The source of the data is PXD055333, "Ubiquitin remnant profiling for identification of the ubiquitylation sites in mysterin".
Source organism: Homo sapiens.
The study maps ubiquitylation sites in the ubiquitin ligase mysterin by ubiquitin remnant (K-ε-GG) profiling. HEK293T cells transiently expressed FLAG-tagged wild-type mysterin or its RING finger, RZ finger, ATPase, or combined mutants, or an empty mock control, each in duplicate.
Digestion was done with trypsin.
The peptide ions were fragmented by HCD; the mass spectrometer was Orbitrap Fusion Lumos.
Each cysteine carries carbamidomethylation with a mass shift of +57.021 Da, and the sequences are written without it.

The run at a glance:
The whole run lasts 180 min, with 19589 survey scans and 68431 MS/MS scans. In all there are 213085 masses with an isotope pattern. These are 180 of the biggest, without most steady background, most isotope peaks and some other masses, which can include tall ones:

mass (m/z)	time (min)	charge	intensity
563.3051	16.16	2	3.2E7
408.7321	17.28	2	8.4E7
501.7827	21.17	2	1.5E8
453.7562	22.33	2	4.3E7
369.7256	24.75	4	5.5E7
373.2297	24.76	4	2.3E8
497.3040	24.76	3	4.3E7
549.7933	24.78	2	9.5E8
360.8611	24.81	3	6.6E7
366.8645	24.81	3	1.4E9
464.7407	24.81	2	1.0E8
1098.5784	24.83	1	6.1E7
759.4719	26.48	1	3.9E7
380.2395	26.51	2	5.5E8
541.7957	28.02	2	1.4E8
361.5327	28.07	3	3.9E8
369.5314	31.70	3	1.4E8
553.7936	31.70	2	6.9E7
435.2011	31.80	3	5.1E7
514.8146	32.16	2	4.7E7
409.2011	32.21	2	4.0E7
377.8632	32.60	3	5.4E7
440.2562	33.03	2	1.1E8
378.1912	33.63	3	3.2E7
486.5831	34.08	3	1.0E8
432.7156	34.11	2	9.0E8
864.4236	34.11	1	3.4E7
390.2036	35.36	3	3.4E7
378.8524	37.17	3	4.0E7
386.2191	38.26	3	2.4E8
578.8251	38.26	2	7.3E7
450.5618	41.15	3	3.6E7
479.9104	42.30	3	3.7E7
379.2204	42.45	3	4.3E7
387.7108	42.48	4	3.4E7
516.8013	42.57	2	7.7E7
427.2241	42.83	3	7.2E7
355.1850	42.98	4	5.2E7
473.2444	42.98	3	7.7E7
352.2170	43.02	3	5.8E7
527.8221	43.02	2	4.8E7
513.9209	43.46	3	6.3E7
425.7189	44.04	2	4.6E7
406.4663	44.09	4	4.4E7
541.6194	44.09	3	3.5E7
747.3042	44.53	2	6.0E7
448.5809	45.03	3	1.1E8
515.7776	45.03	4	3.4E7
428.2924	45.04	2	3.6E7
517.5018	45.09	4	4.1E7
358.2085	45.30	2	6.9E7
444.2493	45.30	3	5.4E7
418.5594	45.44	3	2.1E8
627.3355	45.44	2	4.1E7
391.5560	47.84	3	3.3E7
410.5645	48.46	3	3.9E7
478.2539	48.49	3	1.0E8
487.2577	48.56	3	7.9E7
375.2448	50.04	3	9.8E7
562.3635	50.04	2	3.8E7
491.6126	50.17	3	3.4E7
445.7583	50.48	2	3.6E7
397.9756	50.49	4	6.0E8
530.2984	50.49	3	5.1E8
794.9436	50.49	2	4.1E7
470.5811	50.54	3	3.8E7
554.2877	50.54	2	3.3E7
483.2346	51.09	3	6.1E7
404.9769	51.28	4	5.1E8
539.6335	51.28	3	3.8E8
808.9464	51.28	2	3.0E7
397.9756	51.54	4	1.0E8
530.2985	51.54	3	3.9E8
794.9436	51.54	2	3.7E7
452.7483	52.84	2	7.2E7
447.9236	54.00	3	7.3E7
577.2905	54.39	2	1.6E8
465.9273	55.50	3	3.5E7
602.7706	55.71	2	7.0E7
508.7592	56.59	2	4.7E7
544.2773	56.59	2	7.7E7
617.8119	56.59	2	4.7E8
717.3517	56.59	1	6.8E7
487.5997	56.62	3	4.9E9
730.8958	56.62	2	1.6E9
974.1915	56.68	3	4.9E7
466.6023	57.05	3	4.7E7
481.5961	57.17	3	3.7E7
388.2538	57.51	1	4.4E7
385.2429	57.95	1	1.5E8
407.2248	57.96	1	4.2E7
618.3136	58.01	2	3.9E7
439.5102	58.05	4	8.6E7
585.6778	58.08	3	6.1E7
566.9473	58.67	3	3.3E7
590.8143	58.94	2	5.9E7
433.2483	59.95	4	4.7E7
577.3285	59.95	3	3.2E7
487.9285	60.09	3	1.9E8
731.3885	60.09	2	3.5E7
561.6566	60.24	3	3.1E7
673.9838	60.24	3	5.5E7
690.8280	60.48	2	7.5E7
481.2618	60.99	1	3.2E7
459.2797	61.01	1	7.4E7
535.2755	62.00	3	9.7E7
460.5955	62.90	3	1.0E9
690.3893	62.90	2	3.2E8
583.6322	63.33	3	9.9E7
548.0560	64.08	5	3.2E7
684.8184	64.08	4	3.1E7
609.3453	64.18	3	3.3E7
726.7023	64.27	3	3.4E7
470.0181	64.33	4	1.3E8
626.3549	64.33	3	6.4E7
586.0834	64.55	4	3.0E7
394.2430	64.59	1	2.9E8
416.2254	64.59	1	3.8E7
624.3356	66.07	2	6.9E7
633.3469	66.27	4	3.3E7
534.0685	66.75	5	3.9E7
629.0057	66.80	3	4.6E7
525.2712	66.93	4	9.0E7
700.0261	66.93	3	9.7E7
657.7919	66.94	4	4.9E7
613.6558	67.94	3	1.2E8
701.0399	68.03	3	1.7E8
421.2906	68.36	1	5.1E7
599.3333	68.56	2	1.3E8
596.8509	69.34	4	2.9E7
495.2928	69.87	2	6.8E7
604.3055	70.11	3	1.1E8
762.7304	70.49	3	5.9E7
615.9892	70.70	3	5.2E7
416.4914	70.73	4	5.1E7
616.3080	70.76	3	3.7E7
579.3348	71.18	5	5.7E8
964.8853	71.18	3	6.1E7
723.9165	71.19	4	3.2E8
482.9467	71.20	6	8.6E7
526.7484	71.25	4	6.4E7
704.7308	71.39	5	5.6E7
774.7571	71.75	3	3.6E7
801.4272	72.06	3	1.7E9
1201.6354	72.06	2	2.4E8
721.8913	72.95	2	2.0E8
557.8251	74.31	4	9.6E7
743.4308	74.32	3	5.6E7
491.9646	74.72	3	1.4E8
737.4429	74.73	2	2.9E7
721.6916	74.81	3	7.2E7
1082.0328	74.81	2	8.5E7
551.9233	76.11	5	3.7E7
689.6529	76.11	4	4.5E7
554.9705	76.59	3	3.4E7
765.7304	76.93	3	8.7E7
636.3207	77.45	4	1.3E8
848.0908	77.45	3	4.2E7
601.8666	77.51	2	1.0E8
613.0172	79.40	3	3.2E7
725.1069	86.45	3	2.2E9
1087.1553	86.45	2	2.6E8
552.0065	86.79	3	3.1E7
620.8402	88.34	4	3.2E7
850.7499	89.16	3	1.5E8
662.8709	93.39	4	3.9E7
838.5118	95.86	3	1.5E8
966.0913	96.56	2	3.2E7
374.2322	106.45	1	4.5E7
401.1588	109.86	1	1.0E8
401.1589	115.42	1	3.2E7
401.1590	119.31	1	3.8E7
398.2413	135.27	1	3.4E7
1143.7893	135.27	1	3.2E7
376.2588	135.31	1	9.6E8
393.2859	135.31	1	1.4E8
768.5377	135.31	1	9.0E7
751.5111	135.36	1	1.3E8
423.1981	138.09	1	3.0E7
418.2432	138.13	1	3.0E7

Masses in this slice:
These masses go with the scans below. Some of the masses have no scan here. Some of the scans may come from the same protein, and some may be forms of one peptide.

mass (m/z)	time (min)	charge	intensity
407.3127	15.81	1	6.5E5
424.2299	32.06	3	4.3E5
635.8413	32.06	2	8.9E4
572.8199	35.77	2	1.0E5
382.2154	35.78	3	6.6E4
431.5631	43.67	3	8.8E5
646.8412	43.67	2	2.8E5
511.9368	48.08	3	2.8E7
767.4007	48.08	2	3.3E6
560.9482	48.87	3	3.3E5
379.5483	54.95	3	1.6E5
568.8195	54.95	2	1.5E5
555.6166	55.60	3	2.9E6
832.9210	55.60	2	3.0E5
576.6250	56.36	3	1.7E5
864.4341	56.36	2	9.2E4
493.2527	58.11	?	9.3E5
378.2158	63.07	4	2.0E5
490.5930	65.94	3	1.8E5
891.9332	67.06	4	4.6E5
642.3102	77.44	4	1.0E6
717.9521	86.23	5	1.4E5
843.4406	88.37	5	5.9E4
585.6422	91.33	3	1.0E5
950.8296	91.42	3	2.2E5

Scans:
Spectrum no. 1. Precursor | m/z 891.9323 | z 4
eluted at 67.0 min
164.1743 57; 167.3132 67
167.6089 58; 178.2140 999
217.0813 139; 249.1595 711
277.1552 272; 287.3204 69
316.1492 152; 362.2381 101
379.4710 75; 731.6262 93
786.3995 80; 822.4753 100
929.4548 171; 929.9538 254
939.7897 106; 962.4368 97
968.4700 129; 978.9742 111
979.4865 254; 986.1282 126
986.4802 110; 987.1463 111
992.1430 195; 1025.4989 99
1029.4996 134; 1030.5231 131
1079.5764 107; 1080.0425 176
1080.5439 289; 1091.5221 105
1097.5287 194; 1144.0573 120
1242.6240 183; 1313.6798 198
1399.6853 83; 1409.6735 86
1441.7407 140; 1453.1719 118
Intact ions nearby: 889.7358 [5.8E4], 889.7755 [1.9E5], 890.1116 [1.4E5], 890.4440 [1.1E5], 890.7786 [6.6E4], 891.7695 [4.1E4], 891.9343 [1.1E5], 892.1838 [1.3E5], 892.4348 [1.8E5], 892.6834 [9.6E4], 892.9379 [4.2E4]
Interpreted peaks: 362.2381 (y3 +SKK); 822.4753 (y7); 1079.5764 (y9 +QE); 1242.6240 (y10 +Y); 1313.6798 (y11 +A); 1441.7407 (y12 +Q); 929.4548 (y16(2+)); 978.9742 (y17(2+) +V); 1029.4996 (y18(2+) +T); 1080.0425 (y19(2+) +T); 1144.0573 (y20(2+) +Q); 277.1552 (b2 +YL); 1399.6853 (y24-17(2+)); 249.1595 (a2); 316.1492 (int. SEV); 929.9538 (y16(2+) isotope); 1080.5439 (y19(2+) isotope)
Peptide call: YLSEVASGDNK[GG]QTTVSNSQQAYQEAFEISKK (good)
Protein: 14-3-3 protein beta/alpha (YWHAB, P31946)

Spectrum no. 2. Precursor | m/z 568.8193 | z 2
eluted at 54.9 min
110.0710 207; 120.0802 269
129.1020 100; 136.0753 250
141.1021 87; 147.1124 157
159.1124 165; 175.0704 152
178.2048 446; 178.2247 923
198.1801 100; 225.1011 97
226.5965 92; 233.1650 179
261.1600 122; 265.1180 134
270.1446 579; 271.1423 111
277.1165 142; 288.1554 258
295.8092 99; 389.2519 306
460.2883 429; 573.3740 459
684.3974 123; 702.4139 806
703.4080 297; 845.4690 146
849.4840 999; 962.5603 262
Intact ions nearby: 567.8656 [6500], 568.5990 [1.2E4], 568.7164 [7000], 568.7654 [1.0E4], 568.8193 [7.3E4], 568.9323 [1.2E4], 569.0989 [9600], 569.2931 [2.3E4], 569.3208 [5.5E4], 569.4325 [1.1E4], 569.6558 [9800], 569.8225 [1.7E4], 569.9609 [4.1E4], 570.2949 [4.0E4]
Interpreted peaks: 147.1124 (y1 +K); 389.2519 (y2 +K[GG]); 460.2883 (y3 +A); 573.3740 (y4 +L); 702.4139 (y5 +E); 849.4840 (y6 +F); 962.5603 (y7 +L); 175.0704 (b2 +SS); 288.1554 (b3 +L); 129.1020 (y1-18); 684.3974 (y5-18); 270.1446 (b3-18); 233.1650 (int. LF-28); 261.1600 (int. LF); 277.1165 (int. FE); 120.0802 (immonium F)
Peptide call: SSLFELAK[GG]K (firm)
Protein: Sodium-coupled neutral amino acid symporter 1 (SLC38A1, Q9H2H9)

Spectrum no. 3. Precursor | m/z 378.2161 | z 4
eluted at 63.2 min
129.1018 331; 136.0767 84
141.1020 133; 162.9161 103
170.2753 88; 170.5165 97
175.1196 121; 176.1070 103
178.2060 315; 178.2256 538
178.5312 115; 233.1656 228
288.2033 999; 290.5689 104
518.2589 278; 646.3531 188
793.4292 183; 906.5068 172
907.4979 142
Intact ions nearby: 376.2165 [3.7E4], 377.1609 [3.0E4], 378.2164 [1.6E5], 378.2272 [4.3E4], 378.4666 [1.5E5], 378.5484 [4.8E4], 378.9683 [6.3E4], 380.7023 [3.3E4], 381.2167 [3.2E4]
Interpreted peaks: 175.1196 (y1 +R); 288.2033 (y2 +I); 518.2589 (y4 +DD); 646.3531 (y5 +K); 793.4292 (y6 +F); 906.5068 (y7 +L); 233.1656 (a2)
Peptide call: LFTK[GG]LFKDDIR (firm)
Protein: SUMO-activating enzyme subunit 2 (UBA2, Q9UBT2)

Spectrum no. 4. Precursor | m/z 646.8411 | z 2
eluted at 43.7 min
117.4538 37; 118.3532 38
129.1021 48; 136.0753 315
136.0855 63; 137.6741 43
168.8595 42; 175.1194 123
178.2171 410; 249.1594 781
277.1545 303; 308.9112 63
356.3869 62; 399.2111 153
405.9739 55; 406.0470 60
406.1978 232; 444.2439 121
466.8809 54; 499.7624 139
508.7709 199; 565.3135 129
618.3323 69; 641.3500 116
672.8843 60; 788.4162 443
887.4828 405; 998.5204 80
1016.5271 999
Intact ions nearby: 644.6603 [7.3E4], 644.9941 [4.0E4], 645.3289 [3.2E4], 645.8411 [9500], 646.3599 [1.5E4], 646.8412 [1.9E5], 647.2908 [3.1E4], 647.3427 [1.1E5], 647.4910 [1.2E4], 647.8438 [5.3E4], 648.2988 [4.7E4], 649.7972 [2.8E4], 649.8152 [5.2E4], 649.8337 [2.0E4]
Interpreted peaks: 175.1194 (y1 +R); 399.2111 (y3 +SH); 641.3500 (y4 +K[GG]); 788.4162 (y5 +F); 887.4828 (y6 +V); 444.2439 (y6(2+)); 1016.5271 (y7 +E); 508.7709 (y7(2+)); 565.3135 (y8(2+) +I); 277.1545 (b2 +YI); 406.1978 (b3 +E); 998.5204 (y7-18); 499.7624 (y7-18(2+)); 249.1594 (a2); 136.0753 (immonium Y)
Peptide call: YIEVFK[GG]SHR (firm)
Protein: Heterogeneous nuclear ribonucleoprotein F (HNRNPF, P52597)

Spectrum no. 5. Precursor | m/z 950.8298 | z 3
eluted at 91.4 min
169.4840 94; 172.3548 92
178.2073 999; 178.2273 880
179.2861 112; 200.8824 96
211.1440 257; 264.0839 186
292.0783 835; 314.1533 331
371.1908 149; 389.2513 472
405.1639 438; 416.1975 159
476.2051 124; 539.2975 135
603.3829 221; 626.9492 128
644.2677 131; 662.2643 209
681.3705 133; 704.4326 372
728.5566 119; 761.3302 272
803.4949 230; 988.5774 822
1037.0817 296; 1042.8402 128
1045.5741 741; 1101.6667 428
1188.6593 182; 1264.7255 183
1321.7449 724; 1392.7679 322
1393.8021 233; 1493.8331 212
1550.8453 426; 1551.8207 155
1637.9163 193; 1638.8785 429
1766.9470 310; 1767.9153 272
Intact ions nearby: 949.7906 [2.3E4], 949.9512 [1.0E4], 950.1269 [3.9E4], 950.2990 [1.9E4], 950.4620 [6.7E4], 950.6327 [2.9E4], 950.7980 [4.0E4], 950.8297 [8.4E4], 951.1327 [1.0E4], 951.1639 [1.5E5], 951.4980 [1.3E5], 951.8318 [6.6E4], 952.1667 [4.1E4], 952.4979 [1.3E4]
Interpreted peaks: 389.2513 (y2 +K[GG]K); 603.3829 (y4 +TI); 704.4326 (y5 +T); 803.4949 (y6 +V); 988.5774 (y8 +GQ); 1101.6667 (y9 +L); 1264.7255 (y10 +Y); 1321.7449 (y11 +G); 1392.7679 (y12 +A); 1493.8331 (y13 +T); 1550.8453 (y14 +G); 1637.9163 (y15 +S); 1766.9470 (y16 +E); 1045.5741 (y19(2+) +PLI); 292.0783 (b2 +MC); 405.1639 (b3 +L); 476.2051 (b4 +A); 662.2643 (b6 +AD); 761.3302 (b7 +V); 1037.0817 (y19-17(2+)); 264.0839 (a2); 211.1440 (int. PL); 371.1908 (int. LAAD); 416.1975 (int. CLAA)
Peptide call: MCLAADVPLIESGTAGYLGQVTTIK[GG]K (firm)
Protein: SUMO-activating enzyme subunit 2 (UBA2, Q9UBT2)

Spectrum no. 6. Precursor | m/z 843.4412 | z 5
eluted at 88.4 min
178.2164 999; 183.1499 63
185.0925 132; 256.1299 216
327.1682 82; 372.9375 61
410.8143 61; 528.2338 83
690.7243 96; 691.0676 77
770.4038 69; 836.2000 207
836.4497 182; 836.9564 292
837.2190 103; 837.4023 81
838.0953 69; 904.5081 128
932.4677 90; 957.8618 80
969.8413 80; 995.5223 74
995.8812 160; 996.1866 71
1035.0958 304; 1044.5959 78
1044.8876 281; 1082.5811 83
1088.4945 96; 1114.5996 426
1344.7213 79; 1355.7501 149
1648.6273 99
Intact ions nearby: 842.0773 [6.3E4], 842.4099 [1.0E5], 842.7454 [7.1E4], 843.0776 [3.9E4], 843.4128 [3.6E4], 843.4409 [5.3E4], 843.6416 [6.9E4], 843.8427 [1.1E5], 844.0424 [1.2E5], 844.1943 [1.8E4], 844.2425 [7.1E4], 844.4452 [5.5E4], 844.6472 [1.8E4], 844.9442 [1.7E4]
Interpreted peaks: 1044.5959 (y8); 1035.0958 (y18(2+)); 995.5223 (y26(3+)); 1114.5996 (y29(3+) +PLF); 185.0925 (b2 +[Acetyl]-AA); 256.1299 (b3 +A); 327.1682 (b4 +A); 528.2338 (b6 +NS)
Peptide call: [Acetyl]-AAAANSGSSLPLFDCPTWAGKPPPGLHLDVVK[GG]GDKLIEK (speculative); else [Acetyl]-AAAANSGSSLPLFDCPTWAGKPPPGLHLDVVKGDK[GG]LIEK (speculative)
Protein: Nuclear inhibitor of protein phosphatase 1 (PPP1R8, Q12972), if the peptide is right

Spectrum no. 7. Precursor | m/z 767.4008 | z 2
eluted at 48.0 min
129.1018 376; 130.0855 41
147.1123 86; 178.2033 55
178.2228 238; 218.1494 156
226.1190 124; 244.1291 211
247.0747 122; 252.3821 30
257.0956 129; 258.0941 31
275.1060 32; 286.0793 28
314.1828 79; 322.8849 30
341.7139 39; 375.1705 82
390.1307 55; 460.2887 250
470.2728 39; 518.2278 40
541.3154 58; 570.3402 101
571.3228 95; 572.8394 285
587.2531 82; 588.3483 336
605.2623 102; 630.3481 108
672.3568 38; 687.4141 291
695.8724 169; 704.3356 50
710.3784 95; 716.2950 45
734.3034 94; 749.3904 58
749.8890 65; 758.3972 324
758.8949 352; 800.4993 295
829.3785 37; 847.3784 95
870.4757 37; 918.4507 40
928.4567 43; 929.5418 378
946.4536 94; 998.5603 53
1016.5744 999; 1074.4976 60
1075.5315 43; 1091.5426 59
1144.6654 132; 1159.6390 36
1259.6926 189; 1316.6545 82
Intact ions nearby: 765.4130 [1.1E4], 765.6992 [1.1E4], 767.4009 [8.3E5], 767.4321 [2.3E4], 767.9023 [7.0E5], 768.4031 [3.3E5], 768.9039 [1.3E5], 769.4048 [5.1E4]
Interpreted peaks: 147.1123 (y1 +K); 218.1494 (y2 +A); 460.2887 (y3 +K[GG]); 588.3483 (y4 +Q); 687.4141 (y5 +V); 800.4993 (y6 +L); 929.5418 (y7 +E); 1016.5744 (y8 +S); 1144.6654 (y9 +K); 572.8394 (y9(2+)); 1259.6926 (y10 +D); 630.3481 (y10(2+)); 695.8724 (y11(2+) +M); 275.1060 (b2 +[Acetyl]-TM); 390.1307 (b3 +D); 518.2278 (b4 +K); 605.2623 (b5 +S); 734.3034 (b6 +E); 847.3784 (b7 +L); 946.4536 (b8 +V); 1316.6545 (b10 +QK[GG]); 129.1018 (y1-18); 130.0855 (y1-17); 571.3228 (y4-17); 998.5603 (y8-18); 257.0956 (b2-18); 587.2531 (b5-18); 716.2950 (b6-18); 829.3785 (b7-18); 928.4567 (b8-18); 758.3972 (parent-18(2+)); 758.8949 (parent-17(2+)); 244.1291 (int. DK); 247.0747 (int. MD); 314.1828 (int. K[GG]A); 375.1705 (int. MDK); 470.2728 (int. VQK[GG])
Peptide call: [Acetyl]-TMDKSELVQK[GG]AK (firm)
Protein: 14-3-3 protein beta/alpha (YWHAB, P31946)

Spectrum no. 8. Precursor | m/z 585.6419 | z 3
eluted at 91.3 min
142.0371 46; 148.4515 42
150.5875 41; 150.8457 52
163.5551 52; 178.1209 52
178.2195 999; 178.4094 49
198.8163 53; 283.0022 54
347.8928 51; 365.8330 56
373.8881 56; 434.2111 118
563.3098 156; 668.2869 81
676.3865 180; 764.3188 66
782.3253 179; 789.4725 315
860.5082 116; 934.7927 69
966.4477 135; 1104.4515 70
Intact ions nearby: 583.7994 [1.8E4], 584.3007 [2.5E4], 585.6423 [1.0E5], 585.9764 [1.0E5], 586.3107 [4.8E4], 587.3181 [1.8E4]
Interpreted peaks: nothing assigned
Peptide call: unidentified

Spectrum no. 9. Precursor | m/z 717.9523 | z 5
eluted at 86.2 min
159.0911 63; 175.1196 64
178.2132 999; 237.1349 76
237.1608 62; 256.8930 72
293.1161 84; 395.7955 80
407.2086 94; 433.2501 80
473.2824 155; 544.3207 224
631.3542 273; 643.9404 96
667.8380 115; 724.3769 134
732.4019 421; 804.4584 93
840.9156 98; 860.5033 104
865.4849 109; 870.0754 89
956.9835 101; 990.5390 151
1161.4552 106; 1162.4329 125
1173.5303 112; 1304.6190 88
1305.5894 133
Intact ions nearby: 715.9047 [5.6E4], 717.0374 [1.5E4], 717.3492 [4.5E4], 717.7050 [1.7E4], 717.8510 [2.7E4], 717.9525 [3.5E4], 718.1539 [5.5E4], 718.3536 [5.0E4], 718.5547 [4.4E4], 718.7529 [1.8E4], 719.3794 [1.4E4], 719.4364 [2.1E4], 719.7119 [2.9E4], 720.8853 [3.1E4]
Interpreted peaks: 175.1196 (y1 +R); 473.2824 (y4 +ANL); 544.3207 (y5 +A); 631.3542 (y6 +S); 732.4019 (y7 +T); 237.1349 (b2 +VH); 667.8380 (b12(2+)); 724.3769 (b13(2+) +I); 1304.6190 (b23(2+)); 870.0754 (b23(3+)); 159.0911 (immonium W)
Peptide call: VHLAEK[GG]GDGAELIWDKDDPSAMDFVTSAANLR (good); else VHLAEKGDGAELIWDK[GG]DDPSAMDFVTSAANLR (speculative)
Protein: SUMO-activating enzyme subunit 2 (UBA2, Q9UBT2)

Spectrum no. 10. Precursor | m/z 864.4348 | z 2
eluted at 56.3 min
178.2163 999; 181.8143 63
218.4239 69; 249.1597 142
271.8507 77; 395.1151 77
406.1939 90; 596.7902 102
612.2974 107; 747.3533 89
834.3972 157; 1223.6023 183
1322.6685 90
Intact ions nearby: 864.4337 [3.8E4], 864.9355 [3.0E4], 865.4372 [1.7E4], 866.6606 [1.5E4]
Interpreted peaks: 747.3533 (y6); 834.3972 (y7 +S); 1223.6023 (y9 +FK[GG]); 612.2974 (y9(2+)); 1322.6685 (y10 +V); 406.1939 (b3 +YIE); 249.1597 (a2)
Peptide call: YIEVFK[GG]SSQEEVR (good)
Protein: Heterogeneous nuclear ribonucleoprotein F (HNRNPF, P52597)

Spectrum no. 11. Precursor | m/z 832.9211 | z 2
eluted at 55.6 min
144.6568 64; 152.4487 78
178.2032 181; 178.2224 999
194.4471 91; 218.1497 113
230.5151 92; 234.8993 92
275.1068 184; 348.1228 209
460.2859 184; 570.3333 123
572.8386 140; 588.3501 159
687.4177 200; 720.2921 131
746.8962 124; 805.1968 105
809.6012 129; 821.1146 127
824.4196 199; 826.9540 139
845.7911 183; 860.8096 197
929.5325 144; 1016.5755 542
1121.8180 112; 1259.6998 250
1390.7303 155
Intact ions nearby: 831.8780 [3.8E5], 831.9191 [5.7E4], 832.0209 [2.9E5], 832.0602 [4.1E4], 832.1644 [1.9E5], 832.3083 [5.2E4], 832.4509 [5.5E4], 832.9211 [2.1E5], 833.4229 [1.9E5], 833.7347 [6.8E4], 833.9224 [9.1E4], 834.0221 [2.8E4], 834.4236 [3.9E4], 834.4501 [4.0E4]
Against scan 7, the neutral mass is about 131.04 Da heavier. The peaks in common include that scan's y2, y3, y4, y5, y7, y8, y9(2+) and y10.
Interpreted peaks: 218.1497 (y2 +AK); 460.2859 (y3 +K[GG]); 588.3501 (y4 +Q); 687.4177 (y5 +V); 929.5325 (y7 +EL); 1016.5755 (y8 +S); 572.8386 (y9(2+) +K); 1259.6998 (y10 +D); 1390.7303 (y11 +M); 275.1068 (b2 +[Acetyl]-MT); 570.3333 (y4-18); 824.4196 (parent-17(2+)); 348.1228 (int. TMD)
Peptide call: [Acetyl]-MTMDKSELVQK[GG]AK (firm)
Protein: 14-3-3 protein beta/alpha (YWHAB, P31946)

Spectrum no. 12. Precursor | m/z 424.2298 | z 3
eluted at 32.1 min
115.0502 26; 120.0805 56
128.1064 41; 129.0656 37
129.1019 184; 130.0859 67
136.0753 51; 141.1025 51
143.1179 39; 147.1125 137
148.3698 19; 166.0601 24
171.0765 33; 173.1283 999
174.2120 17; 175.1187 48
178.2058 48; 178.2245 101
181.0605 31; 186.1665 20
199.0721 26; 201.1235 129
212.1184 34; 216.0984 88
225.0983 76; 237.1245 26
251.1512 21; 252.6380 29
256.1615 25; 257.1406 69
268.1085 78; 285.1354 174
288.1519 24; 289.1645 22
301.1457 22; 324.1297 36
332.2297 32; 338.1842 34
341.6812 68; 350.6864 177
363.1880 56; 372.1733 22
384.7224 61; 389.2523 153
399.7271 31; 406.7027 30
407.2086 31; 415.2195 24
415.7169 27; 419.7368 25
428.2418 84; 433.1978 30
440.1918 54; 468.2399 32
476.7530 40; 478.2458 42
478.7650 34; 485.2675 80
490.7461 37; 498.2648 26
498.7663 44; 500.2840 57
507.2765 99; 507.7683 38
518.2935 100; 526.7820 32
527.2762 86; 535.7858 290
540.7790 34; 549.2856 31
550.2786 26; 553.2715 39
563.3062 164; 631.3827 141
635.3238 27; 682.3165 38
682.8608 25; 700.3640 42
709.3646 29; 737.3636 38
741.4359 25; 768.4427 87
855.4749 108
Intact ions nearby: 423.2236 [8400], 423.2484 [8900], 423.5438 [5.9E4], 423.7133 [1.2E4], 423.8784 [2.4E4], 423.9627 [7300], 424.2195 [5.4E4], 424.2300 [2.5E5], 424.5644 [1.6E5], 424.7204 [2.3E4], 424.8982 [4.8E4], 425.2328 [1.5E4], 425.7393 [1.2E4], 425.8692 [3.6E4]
Interpreted peaks: 147.1125 (y1 +K); 389.2523 (y2 +K[GG]); 518.2935 (y3 +E); 631.3827 (y4 +L); 768.4427 (y5 +H); 384.7224 (y5(2+)); 855.4749 (y6 +S); 428.2418 (y6(2+)); 485.2675 (y7(2+) +N); 535.7858 (y8(2+) +T); 201.1235 (b2 +SL); 129.1019 (y1-18); 130.0859 (y1-17); 500.2840 (y3-18); 476.7530 (y7-17(2+)); 526.7820 (y8-18(2+)); 527.2762 (y8-17(2+)); 173.1283 (a2); 216.0984 (int. TN); 225.0983 (int. SH); 251.1512 (int. HL); 338.1842 (int. SHL); 440.1918 (int. TNSH)
Peptide call: SLTNSHLEK[GG]K (firm)
Protein: Sodium-coupled neutral amino acid symporter 1 (SLC38A1, Q9H2H9)

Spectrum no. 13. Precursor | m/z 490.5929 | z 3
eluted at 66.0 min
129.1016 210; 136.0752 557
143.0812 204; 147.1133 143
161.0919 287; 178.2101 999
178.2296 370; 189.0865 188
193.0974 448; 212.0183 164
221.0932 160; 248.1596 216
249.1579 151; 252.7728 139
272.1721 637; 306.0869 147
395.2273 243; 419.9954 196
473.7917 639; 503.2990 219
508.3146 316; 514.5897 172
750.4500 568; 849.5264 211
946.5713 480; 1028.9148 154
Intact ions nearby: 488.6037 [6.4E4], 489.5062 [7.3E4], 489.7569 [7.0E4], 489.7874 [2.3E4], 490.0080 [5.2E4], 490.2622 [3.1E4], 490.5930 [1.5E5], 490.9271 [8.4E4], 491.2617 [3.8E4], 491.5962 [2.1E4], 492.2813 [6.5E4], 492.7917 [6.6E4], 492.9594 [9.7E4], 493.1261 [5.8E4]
Interpreted peaks: 147.1133 (y1 +K); 248.1596 (y2 +T); 395.2273 (y3 +F); 508.3146 (y4 +L); 750.4500 (y5 +K[GG]); 849.5264 (y6 +V); 946.5713 (y7 +P); 473.7917 (y7(2+)); 189.0865 (b2 +ST); 129.1016 (y1-18); 161.0919 (a2); 193.0974 (int. GY-28); 221.0932 (int. GY); 503.2990 (int. K[GG]LF); 136.0752 (immonium Y)
Peptide call: STGYDPVK[GG]LFTK (firm)
Protein: SUMO-activating enzyme subunit 2 (UBA2, Q9UBT2)

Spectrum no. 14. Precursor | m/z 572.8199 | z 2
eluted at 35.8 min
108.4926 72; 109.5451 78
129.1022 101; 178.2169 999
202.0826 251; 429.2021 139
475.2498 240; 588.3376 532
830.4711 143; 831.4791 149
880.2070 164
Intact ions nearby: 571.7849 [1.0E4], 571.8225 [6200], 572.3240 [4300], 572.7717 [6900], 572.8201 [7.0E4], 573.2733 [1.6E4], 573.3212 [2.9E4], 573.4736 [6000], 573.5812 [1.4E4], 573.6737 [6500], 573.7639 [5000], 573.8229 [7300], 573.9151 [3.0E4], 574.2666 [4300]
Interpreted peaks: 475.2498 (y4); 588.3376 (y5 +I); 830.4711 (y6 +K[GG]); 202.0826 (b2 +SN); 129.1022 (y1-18); 831.4791 (y6 isotope)
Peptide call: SNLK[GG]IAEQK (firm)
Protein: Small glutamine-rich tetratricopeptide repeat-containing protein beta (SGTB, Q96EQ0)

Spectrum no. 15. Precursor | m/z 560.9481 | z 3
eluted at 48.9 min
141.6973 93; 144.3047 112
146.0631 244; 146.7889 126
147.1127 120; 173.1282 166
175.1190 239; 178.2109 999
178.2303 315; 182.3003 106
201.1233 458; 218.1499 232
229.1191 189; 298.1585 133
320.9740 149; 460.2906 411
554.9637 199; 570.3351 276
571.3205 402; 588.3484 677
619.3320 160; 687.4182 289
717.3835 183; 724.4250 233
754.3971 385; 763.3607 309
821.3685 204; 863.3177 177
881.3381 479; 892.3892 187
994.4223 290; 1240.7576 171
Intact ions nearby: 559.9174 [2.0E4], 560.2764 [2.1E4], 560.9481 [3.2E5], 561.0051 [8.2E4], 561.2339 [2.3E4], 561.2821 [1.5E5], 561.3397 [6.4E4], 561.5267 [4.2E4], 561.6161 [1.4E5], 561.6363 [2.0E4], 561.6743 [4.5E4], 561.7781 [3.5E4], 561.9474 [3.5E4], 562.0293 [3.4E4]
Against scan 11, the neutral mass is about 15.99 Da heavier. The peaks in common include scan 11's y2, y3, y4 and y5.
Interpreted peaks: 147.1127 (y1 +K); 218.1499 (y2 +A); 460.2906 (y3 +K[GG]); 588.3484 (y4 +Q); 687.4182 (y5 +V); 754.3971 (y12(2+)); 881.3381 (b7); 994.4223 (b8 +L); 201.1233 (y2-17); 570.3351 (y4-18); 571.3205 (y4-17); 863.3177 (b7-18); 146.0631 (a1)
Peptide call: [Acetyl]-MTM[Oxidation]DKSELVQK[GG]AK (good)
Protein: 14-3-3 protein beta/alpha (YWHAB, P31946)

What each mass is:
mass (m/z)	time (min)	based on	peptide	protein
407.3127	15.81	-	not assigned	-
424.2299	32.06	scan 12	SLTNSHLEK[GG]K	SLC38A1
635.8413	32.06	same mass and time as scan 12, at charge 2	SLTNSHLEK[GG]K	SLC38A1
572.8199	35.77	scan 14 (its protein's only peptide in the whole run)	SNLK[GG]IAEQK	SGTB (rests on one peptide)
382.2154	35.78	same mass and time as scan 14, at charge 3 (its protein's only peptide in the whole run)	SNLK[GG]IAEQK	SGTB (rests on one peptide)
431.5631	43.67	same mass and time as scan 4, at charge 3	YIEVFK[GG]SHR	HNRNPF
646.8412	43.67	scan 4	YIEVFK[GG]SHR	HNRNPF
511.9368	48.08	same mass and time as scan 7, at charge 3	[Acetyl]-TMDKSELVQK[GG]AK	YWHAB
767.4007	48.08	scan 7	[Acetyl]-TMDKSELVQK[GG]AK	YWHAB
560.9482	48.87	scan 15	[Acetyl]-MTM[Oxidation]DKSELVQK[GG]AK	YWHAB
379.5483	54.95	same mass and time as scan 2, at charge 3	SSLFELAK[GG]K	SLC38A1
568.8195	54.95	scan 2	SSLFELAK[GG]K	SLC38A1
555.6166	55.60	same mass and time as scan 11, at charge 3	[Acetyl]-MTMDKSELVQK[GG]AK	YWHAB
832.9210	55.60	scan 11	[Acetyl]-MTMDKSELVQK[GG]AK	YWHAB
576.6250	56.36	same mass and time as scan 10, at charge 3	YIEVFK[GG]SSQEEVR	HNRNPF
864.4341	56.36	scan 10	YIEVFK[GG]SSQEEVR	HNRNPF
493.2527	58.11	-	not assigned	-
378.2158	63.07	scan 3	LFTK[GG]LFKDDIR	UBA2
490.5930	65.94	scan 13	STGYDPVK[GG]LFTK	UBA2
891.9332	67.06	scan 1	YLSEVASGDNK[GG]QTTVSNSQQAYQEAFEISKK	YWHAB
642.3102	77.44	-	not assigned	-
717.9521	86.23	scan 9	VHLAEK[GG]GDGAELIWDKDDPSAMDFVTSAANLR (site uncertain)	UBA2
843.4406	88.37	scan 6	[Acetyl]-AAAANSGSSLPLFDCPTWAGKPPPGLHLDVVK[GG]GDKLIEK (only a guess)	PPP1R8, if the peptide is right
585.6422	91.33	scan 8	not assigned	-
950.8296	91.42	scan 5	MCLAADVPLIESGTAGYLGQVTTIK[GG]K	UBA2

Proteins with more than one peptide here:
- Scans 1, 7, 11 and 15: 3 peptides of 14-3-3 protein beta/alpha (YWHAB, P31946). These scans cover residues 1-13 and 130-160 of its 246 residues.
- Scans 2 and 12: 2 peptides of Sodium-coupled neutral amino acid symporter 1 (SLC38A1, Q9H2H9). These scans cover residues 52-61 and 377-385 of its 487 residues.
- Scans 3, 5, 9 and 13: 4 peptides of SUMO-activating enzyme subunit 2 (UBA2, Q9UBT2). These scans cover residues 128-153, 246-264 and 331-362 of its 640 residues.
- Scans 4 and 10: 2 peptides of Heterogeneous nuclear ribonucleoprotein F (HNRNPF, P52597). These scans cover residues 82-90 and 180-192 of its 415 residues.